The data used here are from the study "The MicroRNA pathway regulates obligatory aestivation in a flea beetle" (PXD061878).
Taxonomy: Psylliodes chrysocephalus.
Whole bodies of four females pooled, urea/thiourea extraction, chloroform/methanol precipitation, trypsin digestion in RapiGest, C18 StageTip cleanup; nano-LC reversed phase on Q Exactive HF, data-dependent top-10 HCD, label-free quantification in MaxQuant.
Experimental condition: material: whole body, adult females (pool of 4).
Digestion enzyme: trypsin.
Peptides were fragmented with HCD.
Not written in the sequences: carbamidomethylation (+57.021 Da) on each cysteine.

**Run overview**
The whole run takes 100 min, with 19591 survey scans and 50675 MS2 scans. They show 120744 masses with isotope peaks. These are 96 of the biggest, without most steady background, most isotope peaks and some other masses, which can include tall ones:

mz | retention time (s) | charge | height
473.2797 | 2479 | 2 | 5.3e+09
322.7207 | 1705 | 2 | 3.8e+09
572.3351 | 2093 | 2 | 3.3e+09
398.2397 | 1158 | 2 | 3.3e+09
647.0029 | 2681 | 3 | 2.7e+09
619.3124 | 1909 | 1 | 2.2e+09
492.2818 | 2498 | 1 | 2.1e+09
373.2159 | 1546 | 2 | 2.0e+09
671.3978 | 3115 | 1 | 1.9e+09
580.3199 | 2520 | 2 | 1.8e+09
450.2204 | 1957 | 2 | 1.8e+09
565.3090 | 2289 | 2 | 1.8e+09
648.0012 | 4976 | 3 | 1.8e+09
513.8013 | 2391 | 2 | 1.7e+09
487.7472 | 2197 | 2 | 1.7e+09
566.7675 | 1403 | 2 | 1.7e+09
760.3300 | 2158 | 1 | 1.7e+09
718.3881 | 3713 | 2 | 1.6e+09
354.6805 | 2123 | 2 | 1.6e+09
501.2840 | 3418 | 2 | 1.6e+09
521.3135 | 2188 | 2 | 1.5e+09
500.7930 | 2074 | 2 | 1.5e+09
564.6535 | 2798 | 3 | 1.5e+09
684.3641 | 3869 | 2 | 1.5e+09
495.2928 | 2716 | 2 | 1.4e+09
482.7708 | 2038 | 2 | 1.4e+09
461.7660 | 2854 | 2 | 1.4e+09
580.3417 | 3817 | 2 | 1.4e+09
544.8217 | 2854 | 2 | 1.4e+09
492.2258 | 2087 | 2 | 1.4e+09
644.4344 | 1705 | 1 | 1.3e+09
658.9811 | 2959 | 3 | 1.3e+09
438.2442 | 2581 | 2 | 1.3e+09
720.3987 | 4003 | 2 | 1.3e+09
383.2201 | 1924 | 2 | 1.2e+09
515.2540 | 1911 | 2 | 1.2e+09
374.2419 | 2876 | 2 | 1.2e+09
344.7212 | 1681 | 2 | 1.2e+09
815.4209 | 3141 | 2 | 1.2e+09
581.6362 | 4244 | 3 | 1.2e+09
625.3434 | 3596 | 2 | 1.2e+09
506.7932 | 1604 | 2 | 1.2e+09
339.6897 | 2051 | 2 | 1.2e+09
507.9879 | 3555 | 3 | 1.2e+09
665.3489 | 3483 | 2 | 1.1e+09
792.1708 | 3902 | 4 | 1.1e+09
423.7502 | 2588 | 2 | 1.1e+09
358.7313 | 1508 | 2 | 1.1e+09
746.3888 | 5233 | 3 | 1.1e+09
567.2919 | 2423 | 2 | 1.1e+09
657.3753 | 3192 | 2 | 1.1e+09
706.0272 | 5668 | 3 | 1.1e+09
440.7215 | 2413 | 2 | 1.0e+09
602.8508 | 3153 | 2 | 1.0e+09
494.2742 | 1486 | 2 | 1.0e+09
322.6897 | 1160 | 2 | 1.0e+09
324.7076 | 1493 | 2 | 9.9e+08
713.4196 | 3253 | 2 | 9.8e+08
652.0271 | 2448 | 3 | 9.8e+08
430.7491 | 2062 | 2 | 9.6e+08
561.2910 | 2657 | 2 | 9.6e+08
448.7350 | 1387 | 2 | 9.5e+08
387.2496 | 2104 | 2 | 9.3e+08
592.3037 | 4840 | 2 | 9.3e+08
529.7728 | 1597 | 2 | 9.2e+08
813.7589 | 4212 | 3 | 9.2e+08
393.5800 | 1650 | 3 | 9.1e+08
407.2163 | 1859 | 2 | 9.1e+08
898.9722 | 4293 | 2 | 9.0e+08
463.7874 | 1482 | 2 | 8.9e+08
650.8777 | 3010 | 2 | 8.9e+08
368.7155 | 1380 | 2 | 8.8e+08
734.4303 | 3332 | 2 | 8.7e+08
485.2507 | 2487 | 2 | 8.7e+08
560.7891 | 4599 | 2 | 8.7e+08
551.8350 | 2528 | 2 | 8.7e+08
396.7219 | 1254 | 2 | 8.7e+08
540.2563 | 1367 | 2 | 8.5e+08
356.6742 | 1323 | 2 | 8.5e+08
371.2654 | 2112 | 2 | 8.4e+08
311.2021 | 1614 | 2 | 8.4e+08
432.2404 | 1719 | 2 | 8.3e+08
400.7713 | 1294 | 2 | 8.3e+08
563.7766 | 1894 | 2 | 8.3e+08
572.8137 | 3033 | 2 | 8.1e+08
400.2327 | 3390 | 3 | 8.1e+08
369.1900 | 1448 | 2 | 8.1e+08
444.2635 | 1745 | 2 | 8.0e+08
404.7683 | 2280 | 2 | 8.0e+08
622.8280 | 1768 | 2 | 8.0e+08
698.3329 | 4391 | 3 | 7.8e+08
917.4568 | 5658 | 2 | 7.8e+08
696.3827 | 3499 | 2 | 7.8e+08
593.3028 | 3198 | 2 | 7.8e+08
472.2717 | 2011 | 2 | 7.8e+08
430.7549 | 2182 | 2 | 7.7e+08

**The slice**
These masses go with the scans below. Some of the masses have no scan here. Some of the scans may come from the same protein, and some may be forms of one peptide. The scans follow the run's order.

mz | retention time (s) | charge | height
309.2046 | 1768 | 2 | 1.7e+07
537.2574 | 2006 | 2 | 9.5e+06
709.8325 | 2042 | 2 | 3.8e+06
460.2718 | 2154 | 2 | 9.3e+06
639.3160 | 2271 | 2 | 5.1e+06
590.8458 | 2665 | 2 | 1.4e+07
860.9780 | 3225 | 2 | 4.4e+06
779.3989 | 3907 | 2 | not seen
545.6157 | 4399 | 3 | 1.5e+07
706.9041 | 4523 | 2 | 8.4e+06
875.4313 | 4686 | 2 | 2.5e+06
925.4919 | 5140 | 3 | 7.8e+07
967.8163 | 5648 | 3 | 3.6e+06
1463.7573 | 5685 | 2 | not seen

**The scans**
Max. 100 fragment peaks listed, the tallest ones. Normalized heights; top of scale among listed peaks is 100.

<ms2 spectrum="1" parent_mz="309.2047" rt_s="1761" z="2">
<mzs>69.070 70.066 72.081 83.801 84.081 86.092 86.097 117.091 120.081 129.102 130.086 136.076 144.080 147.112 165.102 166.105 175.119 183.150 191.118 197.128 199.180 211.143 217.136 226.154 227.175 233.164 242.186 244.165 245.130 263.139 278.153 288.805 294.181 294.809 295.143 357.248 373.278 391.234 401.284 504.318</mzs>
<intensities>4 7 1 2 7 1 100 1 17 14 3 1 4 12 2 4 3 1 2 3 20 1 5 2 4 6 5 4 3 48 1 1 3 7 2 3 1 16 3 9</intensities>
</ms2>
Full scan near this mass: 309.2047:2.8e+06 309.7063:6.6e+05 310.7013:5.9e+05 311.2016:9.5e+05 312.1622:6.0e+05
Assignments: none
Peptide: unidentified

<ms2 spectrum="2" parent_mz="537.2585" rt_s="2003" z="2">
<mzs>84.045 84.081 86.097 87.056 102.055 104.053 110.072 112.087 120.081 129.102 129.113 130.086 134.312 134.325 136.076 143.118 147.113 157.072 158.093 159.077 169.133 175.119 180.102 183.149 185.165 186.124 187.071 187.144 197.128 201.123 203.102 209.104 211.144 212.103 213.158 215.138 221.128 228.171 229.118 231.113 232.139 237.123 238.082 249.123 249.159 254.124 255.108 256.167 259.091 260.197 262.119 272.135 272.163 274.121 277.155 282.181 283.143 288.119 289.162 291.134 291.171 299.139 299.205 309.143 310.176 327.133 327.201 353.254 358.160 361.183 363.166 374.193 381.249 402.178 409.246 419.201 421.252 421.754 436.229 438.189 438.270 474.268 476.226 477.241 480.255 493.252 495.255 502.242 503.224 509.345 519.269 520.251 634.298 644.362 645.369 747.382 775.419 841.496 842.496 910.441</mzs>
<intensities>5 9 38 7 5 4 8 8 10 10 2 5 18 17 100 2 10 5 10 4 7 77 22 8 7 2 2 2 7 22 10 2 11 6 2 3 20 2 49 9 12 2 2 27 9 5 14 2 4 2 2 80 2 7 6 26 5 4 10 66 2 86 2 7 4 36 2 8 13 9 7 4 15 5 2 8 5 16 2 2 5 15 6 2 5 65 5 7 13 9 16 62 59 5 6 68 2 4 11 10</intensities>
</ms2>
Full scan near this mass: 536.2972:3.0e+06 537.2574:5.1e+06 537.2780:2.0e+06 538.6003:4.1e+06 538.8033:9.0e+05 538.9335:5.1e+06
Assignments: imm(E-H2O) 84.045 | imm(L/I) 86.097 | imm(E) 102.055 | imm(R-NH3) 112.087 | imm(R) 129.113 | imm(Y) 136.076 | y1-NH3 158.093 | y1 175.119 | y2 232.139 | a2 299.139 | y5-NH3++ 309.143 | b2 327.133 | y3 361.183 | y6++ 374.193 | y4 474.268 | y5 634.298 | y6 747.382 | y7 910.441
Peptide: YYICIEGR
Confidence: 99%
Other candidates: none
Protein: Chitin-binding type-2 domain-containing protein (PSYICH_LOCUS10869, A0A9P0D2V7)

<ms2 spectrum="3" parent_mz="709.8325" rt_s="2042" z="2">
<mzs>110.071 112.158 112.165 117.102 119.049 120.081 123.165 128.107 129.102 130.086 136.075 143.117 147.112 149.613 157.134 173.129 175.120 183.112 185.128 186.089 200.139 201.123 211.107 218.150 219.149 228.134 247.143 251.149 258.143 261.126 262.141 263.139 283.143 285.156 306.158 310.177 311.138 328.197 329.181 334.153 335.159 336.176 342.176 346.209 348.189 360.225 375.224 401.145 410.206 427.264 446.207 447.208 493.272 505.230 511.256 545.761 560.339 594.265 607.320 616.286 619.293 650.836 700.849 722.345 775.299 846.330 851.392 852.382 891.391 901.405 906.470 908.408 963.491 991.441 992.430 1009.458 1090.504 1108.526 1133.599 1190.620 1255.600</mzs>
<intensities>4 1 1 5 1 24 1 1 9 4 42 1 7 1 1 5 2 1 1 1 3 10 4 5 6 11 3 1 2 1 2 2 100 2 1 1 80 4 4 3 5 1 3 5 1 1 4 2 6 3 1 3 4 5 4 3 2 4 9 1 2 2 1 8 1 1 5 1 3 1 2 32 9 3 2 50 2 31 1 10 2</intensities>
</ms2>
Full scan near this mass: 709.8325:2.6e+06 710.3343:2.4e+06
Assignments: imm(F) 120.081 | y1-H2O 129.102 | y1-NH3 130.086 | imm(Y) 136.075 | y1 147.112 | y2-H2O 200.139 | y2-NH3 201.123 | y2 218.150 | internal FV-CO 219.149 | internal FV 247.143 | internal VTG 258.143 | a2 283.143 | b2 311.138 | y3-H2O 328.197 | y3-NH3 329.181 | y3 346.209 | internal FVT 348.189 | b3 410.206 | y4 493.272 | y9++ 505.230 | b4 511.256 | y10-H2O++ 545.761 | y5 607.320 | y11-H2O++ 619.293 | y6 722.345 | y7 851.392 | y8-NH3 891.391 | y8 908.408 | y9-H2O 991.441 | y9-NH3 992.430 | y9 1009.458 | y10-H2O 1090.504 | y10 1108.526 | y11 1255.600
Peptide: YFVTGEDNFQAK
Confidence: 99%
Other candidates: none
Protein: Fibronectin type-III domain-containing protein (PSYICH_LOCUS2309, A0A9P0CHU6)
Apparently also in the isolation window: VQGGIGSCVSLNVK/2 at m/z 709.38, with b2 228.134 | b3 285.156 | b4 342.176 | y3 360.225 | y5 560.339 | y8 906.470 | y9 963.491 | y11 1133.599 | y12 1190.620

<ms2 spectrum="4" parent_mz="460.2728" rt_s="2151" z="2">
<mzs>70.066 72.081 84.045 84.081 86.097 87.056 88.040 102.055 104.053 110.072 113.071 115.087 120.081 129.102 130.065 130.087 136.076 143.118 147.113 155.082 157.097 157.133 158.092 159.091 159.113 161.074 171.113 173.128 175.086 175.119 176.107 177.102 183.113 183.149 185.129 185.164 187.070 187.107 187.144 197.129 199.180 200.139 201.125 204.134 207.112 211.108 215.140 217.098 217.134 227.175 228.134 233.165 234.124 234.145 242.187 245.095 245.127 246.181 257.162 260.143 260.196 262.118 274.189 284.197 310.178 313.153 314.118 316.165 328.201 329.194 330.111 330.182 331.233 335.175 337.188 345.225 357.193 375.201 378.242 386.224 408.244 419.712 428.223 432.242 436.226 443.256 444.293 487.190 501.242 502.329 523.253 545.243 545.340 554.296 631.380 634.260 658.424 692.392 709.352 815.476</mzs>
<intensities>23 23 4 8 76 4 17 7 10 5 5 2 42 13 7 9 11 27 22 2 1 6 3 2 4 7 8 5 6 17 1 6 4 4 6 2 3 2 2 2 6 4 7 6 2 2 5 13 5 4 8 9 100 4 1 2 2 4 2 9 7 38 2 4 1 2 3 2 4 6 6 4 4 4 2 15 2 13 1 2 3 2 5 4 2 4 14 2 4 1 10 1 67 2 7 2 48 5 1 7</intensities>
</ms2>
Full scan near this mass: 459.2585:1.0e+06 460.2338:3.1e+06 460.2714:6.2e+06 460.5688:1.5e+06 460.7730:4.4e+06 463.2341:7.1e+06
Assignments: imm(V) 72.081 | imm(L/I) 86.097 | a1 87.056 | imm(F) 120.081 | internal VA-CO 143.118 | y1-NH3 158.092 | internal VA 171.113 | internal TV-CO 173.128 | y1 175.119 | internal TV-H2O 183.113 | internal IT-CO 187.144 | internal IT-H2O 197.129 | internal TV 201.125 | internal IT 215.140 | a2 234.124 | y2-NH3 257.162 | b2 262.118 | y2 274.189 | y3-NH3 328.201 | y3 345.225 | b3-H2O 357.193 | b3 375.201 | y4 444.293 | y5 545.340 | y6 658.424
Peptide: NFITVAVR
Confidence: 99%
Other candidates: none
Protein: Fibronectin type-III domain-containing protein (PSYICH_LOCUS2309, A0A9P0CHU6)

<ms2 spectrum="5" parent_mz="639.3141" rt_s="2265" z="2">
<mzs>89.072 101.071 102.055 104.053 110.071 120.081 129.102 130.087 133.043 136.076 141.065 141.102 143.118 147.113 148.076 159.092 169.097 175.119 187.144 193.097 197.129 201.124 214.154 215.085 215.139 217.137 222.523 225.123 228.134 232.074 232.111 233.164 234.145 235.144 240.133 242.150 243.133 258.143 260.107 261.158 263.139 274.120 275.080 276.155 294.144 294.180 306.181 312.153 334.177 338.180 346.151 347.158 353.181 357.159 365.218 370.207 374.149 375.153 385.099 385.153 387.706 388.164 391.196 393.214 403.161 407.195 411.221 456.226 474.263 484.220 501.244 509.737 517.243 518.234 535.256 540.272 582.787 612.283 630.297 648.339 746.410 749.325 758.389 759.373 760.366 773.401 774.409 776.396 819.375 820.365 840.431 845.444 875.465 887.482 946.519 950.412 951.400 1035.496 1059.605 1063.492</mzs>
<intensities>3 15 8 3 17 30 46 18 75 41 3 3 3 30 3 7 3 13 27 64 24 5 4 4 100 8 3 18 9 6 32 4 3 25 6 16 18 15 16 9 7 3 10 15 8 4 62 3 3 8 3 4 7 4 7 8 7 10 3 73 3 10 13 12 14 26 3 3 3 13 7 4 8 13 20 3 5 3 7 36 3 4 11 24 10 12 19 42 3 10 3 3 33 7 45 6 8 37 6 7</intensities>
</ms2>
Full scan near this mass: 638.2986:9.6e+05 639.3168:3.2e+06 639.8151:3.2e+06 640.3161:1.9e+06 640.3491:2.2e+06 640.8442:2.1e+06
Assignments: imm(Q) 101.071 | a1 102.055 | imm(M) 104.053 | y1-H2O 129.102 | y1-NH3 130.087 | imm(C(cam)) 133.043 | y1 147.113 | a2 215.139 | b2-H2O 225.123 | b2 243.133 | y2-H2O 258.143 | y2 276.155 | internal QLQ 370.207 | b3-H2O 385.153 | internal CVQ 388.164 | b3 403.161 | y3 407.195 | b4-H2O 484.220 | y8-NH3++ 509.737 | y4-H2O 517.243 | y4-NH3 518.234 | y4 535.256 | b5-H2O 612.283 | b5 630.297 | y5 648.339 | y6-H2O 758.389 | y6-NH3 759.373 | y6 776.396 | y7 875.465 | y8 1035.496
Peptide: ELCVQLQMEK
Confidence: 99%
Other candidates: none
Protein: Golgin subfamily A conserved domain-containing protein (PSYICH_LOCUS9704, A0A9P0CY28)

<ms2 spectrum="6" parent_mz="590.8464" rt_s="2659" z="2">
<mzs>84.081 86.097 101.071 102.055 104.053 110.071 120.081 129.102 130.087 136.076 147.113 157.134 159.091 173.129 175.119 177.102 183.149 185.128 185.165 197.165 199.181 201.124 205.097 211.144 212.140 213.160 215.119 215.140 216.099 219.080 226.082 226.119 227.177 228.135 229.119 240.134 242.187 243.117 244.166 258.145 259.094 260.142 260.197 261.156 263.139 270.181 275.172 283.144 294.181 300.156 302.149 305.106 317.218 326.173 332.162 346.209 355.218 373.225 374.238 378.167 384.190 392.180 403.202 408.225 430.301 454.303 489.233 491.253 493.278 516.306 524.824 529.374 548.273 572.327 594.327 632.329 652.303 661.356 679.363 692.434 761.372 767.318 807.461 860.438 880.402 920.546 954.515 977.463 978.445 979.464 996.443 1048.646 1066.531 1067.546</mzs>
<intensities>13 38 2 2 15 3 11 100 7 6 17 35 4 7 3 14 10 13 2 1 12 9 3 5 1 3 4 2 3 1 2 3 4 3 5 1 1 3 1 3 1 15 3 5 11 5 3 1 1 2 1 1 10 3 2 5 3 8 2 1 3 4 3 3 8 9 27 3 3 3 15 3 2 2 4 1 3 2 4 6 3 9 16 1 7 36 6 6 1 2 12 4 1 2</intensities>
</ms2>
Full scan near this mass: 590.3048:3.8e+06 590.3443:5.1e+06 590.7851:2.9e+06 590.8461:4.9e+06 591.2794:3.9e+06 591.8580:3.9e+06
Assignments: none
Peptide: no peptide assigned
Part of the spectrum fits: GFPLDEDFNK/2 at m/z 591.28, with y1 147.113 | b2 205.097 | y2 261.156 | b3 302.149 | y3 408.225 | y6 767.318 | y7 880.402 | y8 977.463

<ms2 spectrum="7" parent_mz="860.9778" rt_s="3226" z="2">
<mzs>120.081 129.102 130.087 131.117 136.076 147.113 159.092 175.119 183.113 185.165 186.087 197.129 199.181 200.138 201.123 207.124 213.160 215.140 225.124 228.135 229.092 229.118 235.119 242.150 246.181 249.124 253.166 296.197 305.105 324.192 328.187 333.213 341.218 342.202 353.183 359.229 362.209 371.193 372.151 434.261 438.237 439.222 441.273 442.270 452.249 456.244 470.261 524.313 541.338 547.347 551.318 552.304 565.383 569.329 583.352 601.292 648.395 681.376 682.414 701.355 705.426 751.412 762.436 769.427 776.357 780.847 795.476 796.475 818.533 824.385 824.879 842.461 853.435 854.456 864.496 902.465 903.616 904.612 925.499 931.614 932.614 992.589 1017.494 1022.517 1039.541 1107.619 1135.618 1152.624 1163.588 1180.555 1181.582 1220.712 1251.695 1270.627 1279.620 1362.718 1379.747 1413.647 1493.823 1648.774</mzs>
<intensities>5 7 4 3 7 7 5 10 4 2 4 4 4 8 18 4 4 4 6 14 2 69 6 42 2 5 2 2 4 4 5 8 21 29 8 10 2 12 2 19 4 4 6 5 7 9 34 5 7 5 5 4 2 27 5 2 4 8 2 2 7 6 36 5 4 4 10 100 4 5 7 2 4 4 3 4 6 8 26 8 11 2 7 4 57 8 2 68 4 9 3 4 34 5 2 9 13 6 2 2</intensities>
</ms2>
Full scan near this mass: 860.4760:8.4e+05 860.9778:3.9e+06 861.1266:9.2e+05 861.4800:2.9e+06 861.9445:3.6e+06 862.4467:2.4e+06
Assignments: y1-H2O 129.102 | y1-NH3 130.087 | imm(Y) 136.076 | y1 147.113 | internal VI-CO 185.165 | internal TI-H2O 197.129 | internal QV-CO 200.138 | a2 201.123 | internal VI 213.160 | internal TI 215.140 | internal QV 228.135 | b2 229.118 | internal IQ 242.150 | y2 246.181 | b3-H2O 324.192 | y3 333.213 | internal IQV 341.218 | b3 342.202 | internal EIQ-H2O 353.183 | internal EIQ 371.193 | y4 434.261 | a4 442.270 | b4-H2O 452.249 | b4 470.261 | a5 541.338 | y5 547.347 | b5-H2O 551.318 | b5-NH3 552.304 | b5 569.329 | y6 648.395 | y13-H2O++ 681.376 | b6 682.414 | y8 762.436 | y9 925.499 | y10-NH3 1022.517 | y10 1039.541 | y11 1152.624 | y12 1251.695 | y13-NH3 1362.718 | y13 1379.747
Peptide: VEIQVINYGGTITSVK
Confidence: 99%
Other candidates: none
Protein: Aldose 1-epimerase (PSYICH_LOCUS2134, A0A9P0CKM4)

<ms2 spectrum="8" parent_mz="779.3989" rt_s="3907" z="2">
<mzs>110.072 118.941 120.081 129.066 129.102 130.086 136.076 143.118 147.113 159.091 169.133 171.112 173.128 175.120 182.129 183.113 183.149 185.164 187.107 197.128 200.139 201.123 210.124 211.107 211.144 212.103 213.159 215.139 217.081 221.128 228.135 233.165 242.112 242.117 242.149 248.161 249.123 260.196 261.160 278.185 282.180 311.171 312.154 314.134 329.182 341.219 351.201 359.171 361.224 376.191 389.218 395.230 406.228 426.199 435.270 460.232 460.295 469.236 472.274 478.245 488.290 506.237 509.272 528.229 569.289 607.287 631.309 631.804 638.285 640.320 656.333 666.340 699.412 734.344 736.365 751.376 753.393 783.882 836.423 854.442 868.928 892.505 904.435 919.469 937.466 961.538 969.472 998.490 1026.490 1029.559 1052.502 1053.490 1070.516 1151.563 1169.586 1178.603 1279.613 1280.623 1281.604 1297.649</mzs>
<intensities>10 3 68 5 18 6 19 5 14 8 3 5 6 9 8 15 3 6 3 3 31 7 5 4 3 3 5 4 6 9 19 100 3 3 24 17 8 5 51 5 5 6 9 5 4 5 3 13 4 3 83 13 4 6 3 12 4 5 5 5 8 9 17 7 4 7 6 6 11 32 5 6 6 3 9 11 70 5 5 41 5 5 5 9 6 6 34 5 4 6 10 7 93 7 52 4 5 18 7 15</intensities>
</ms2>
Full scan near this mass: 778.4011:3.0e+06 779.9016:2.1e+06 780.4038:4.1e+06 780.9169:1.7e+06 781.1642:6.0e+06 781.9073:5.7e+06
Assignments: imm(F) 120.081 | y1-H2O 129.102 | y1-NH3 130.086 | y1 147.113 | internal VT-CO 173.128 | internal VT-H2O 183.113 | internal QV-CO 200.139 | internal VT 201.123 | internal TD 217.081 | internal FT-CO 221.128 | internal QV 228.135 | a2 233.165 | internal LQ 242.149 | y2 248.161 | internal FT 249.123 | b2 261.160 | internal QVT-H2O 311.171 | internal DTP 314.134 | internal QVT 329.182 | internal LQV 341.219 | internal PFN 359.171 | a3 361.224 | b3 389.218 | y3 395.230 | a4 460.295 | b4 488.290 | internal PFNF 506.237 | y4 509.272 | internal PFNFT 607.287 | y11-H2O++ 640.320 | y5 656.333 | y6-NH3 736.365 | y6 753.393 | y7-H2O 836.423 | y7 854.442 | y8 969.472 | y9-H2O 1052.502 | y9-NH3 1053.490 | y9 1070.516 | y10-H2O 1151.563 | y10 1169.586 | y11-NH3 1280.623 | y11 1297.649
Peptide: FLQVTDTPFNFTK
Confidence: 99%
Other candidates: none
Protein: Aldose 1-epimerase (PSYICH_LOCUS2134, A0A9P0CKM4)

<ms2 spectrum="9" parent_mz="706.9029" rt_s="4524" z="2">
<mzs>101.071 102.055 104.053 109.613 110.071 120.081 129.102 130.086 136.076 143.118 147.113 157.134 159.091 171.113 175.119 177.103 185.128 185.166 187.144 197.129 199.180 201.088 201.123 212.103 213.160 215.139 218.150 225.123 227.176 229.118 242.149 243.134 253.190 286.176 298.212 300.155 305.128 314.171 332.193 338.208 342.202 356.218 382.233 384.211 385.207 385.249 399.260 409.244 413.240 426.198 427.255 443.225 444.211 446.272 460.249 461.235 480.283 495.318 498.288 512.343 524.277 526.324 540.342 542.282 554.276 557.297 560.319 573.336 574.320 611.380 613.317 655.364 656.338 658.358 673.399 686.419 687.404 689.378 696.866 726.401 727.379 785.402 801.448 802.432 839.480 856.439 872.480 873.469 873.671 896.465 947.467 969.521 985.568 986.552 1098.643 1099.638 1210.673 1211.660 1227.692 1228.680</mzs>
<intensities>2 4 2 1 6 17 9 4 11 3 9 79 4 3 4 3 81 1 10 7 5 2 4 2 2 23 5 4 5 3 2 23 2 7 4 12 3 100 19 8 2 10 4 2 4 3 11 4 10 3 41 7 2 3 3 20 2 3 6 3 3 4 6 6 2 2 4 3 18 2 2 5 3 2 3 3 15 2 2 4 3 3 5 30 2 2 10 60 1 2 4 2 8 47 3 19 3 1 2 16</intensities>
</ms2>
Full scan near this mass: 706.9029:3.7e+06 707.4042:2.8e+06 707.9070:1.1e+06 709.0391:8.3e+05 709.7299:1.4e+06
Assignments: none
Peptide: no confident match

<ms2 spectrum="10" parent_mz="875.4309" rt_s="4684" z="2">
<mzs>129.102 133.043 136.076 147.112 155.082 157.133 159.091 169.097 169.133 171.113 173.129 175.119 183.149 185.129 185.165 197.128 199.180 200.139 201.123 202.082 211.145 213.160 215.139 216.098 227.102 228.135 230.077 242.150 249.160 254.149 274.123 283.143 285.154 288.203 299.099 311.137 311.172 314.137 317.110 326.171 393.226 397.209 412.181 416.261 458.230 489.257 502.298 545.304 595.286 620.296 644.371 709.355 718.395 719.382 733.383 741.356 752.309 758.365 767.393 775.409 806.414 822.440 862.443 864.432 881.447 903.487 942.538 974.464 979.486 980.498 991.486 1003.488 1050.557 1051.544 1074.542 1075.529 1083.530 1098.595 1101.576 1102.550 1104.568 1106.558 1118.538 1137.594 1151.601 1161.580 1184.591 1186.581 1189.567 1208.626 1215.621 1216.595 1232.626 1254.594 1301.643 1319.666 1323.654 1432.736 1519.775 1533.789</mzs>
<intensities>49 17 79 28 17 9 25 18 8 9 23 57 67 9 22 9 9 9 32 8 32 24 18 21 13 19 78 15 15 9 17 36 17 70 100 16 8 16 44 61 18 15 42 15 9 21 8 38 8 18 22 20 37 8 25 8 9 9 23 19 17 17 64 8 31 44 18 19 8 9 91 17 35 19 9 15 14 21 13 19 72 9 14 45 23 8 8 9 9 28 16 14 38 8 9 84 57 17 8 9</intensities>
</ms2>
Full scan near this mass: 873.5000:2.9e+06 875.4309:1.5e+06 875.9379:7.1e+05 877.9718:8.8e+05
Assignments: y1 175.119 | a2 202.082 | b2 230.077 | y2 288.203 | b3-H2O 299.099 | b3 317.110 | b4-H2O 412.181 | y3 416.261 | y4 545.304 | y5 644.371 | b7 758.365 | y6 775.409 | y7 862.443 | y8-NH3 974.464 | y8 991.486 | y9 1104.568 | y10 1232.626 | y11-H2O 1301.643 | y11 1319.666 | y12 1432.736 | y13 1519.775
Peptide: NDSLSQLESMVEQLR as its M+1 isotope
Confidence: 99%
Other candidates: none
Protein: Golgin subfamily A conserved domain-containing protein (PSYICH_LOCUS9704, A0A9P0CY28)

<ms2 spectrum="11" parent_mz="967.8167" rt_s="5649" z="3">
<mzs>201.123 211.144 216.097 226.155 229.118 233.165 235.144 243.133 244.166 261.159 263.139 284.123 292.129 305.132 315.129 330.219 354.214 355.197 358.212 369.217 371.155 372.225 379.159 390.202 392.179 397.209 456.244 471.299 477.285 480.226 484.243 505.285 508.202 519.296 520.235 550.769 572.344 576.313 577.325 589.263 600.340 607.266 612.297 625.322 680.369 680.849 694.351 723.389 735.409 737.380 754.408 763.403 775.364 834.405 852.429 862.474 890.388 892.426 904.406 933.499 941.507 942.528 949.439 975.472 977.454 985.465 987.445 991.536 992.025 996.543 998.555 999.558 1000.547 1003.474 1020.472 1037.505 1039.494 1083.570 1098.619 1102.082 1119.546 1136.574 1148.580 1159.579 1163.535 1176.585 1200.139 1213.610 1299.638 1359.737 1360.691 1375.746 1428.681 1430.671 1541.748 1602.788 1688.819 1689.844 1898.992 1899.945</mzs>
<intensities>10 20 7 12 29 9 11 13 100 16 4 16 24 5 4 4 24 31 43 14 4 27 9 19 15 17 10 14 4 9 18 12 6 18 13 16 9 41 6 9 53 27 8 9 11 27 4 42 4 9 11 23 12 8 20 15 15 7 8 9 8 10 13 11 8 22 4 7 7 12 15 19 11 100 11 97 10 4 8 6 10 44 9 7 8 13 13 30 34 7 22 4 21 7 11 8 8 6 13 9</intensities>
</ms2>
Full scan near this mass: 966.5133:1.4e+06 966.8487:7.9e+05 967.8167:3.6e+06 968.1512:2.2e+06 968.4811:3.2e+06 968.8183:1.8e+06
Assignments: a2 201.123 | internal IP 211.144 | internal QS 216.097 | y2-H2O 226.155 | b2 229.118 | internal IF-CO 233.165 | internal YV-CO 235.144 | internal LE 243.133 | y2 244.166 | internal IF 261.159 | internal YV 263.139 | internal PEG 284.123 | internal YQ 292.129 | internal ANE 315.129 | y3-H2O 354.214 | y3-NH3 355.197 | internal PIF 358.212 | internal SPEG 371.155 | y3 372.225 | internal YQS 379.159 | internal FLE 390.202 | b3 392.179 | internal PEGI 397.209 | internal IPIF 471.299 | internal FGFQ 480.226 | internal EYQS 508.202 | y4 519.296 | b4 520.235 | y5 576.313 | b5-H2O 589.263 | internal PIFLE 600.340 | b5 607.266 | y6 723.389 | internal PIFLEY 763.403 | y7-H2O 834.405 | y7 852.429 | b8 890.388 | y8-NH3 949.439 | a9 975.472 | b9-H2O 985.465 | b9 1003.474 | y9-NH3 1020.472 | y9 1037.505 | y10-NH3 1119.546 | y10 1136.574 | b11 1213.610 | y11 1299.638 | b12 1360.691 | y12 1428.681 | y13 1541.748 | b14 1602.788 | y14 1688.819 | y16 1898.992
Peptide: VEYQSPEGIPIFLEYVANEFGFQPK
Confidence: 99%
Other candidates: none
Protein: Uncharacterized protein (PSYICH_LOCUS3861, A0A9P0G7L7)

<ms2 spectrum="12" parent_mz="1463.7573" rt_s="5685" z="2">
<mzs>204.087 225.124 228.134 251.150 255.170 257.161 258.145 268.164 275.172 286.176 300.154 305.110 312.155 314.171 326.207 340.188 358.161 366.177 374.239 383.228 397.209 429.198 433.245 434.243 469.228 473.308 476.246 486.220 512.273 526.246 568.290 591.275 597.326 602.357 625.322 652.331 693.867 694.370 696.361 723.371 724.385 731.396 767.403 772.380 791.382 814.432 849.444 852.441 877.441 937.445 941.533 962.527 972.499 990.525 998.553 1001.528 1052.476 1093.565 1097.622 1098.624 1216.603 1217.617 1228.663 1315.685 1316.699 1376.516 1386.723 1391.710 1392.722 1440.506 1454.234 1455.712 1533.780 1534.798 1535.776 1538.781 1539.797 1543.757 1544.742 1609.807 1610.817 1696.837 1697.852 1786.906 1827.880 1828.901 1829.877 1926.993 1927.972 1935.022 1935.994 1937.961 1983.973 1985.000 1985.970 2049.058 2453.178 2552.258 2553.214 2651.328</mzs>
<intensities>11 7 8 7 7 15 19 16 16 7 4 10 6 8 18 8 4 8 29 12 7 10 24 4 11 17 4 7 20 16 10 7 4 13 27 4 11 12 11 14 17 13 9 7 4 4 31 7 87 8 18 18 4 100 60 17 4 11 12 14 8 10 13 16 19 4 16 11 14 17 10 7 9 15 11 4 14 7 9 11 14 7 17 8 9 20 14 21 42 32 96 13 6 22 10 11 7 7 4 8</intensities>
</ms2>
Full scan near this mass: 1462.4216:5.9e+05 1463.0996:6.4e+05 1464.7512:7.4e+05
Assignments: y2-H2O 257.161 | y2-NH3 258.145 | internal GPI 268.164 | y2 275.172 | internal GEL 300.154 | internal LPE 340.188 | internal ELD 358.161 | internal LDH 366.177 | y3 374.239 | internal GPIE 397.209 | internal LPEE 469.228 | y4 473.308 | y5 602.357 | b7-H2O 694.370 | y6 731.396 | b8 849.444 | y8 941.533 | b9 962.527 | y9 998.553 | y10 1097.622 | y10 iso1 1098.624 | y11 1228.663 | y12 1391.710 | y12 iso1 1392.722 | b14 1535.776 | y13 1538.781 | y14 1609.807 | y14 iso1 1610.817 | b16 1829.877 | b18 1985.970
Peptide: ILAGELDHLPEEAFYMVGPIEEVVQK
Confidence: 75%
Other candidates: none

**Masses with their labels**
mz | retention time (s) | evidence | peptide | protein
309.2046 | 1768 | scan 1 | not assigned | -
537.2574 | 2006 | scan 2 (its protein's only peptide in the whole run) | YYICIEGR | Chitin-binding type-2 domain-containing protein (A0A9P0D2V7) (rests on one peptide)
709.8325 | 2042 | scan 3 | YFVTGEDNFQAK | Fibronectin type-III domain-containing protein (A0A9P0CHU6)
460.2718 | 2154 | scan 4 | NFITVAVR | Fibronectin type-III domain-containing protein (A0A9P0CHU6)
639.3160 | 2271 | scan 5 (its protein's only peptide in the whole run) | ELCVQLQMEK | Golgin subfamily A conserved domain-containing protein (A0A9P0CY28) (rests on one peptide)
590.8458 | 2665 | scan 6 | not assigned | -
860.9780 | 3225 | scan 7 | VEIQVINYGGTITSVK | Aldose 1-epimerase (A0A9P0CKM4)
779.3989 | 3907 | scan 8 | FLQVTDTPFNFTK | Aldose 1-epimerase (A0A9P0CKM4)
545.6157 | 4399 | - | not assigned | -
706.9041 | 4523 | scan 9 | not assigned | -
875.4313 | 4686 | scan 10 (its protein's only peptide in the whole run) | NDSLSQLESMVEQLR as its M+1 isotope | Golgin subfamily A conserved domain-containing protein (A0A9P0CY28) (rests on one peptide)
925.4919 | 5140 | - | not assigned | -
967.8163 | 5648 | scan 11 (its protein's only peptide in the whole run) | VEYQSPEGIPIFLEYVANEFGFQPK | Uncharacterized protein (A0A9P0G7L7) (rests on one peptide)
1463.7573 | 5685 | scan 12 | ILAGELDHLPEEAFYMVGPIEEVVQK (uncertain) | -

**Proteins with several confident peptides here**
- Scans 3 and 4: 2 peptides of Fibronectin type-III domain-containing protein (PSYICH_LOCUS2309, A0A9P0CHU6). These scans cover residues 107-114 and 177-188 of its 381 residues.
- Scans 5 and 10: 2 peptides of Golgin subfamily A conserved domain-containing protein (PSYICH_LOCUS9704, A0A9P0CY28). These scans cover residues 566-575 and 600-614 of its 987 residues.
- Scans 7 and 8: 2 peptides of Aldose 1-epimerase (PSYICH_LOCUS2134, A0A9P0CKM4). These scans cover residues 44-59 and 233-245 of its 363 residues.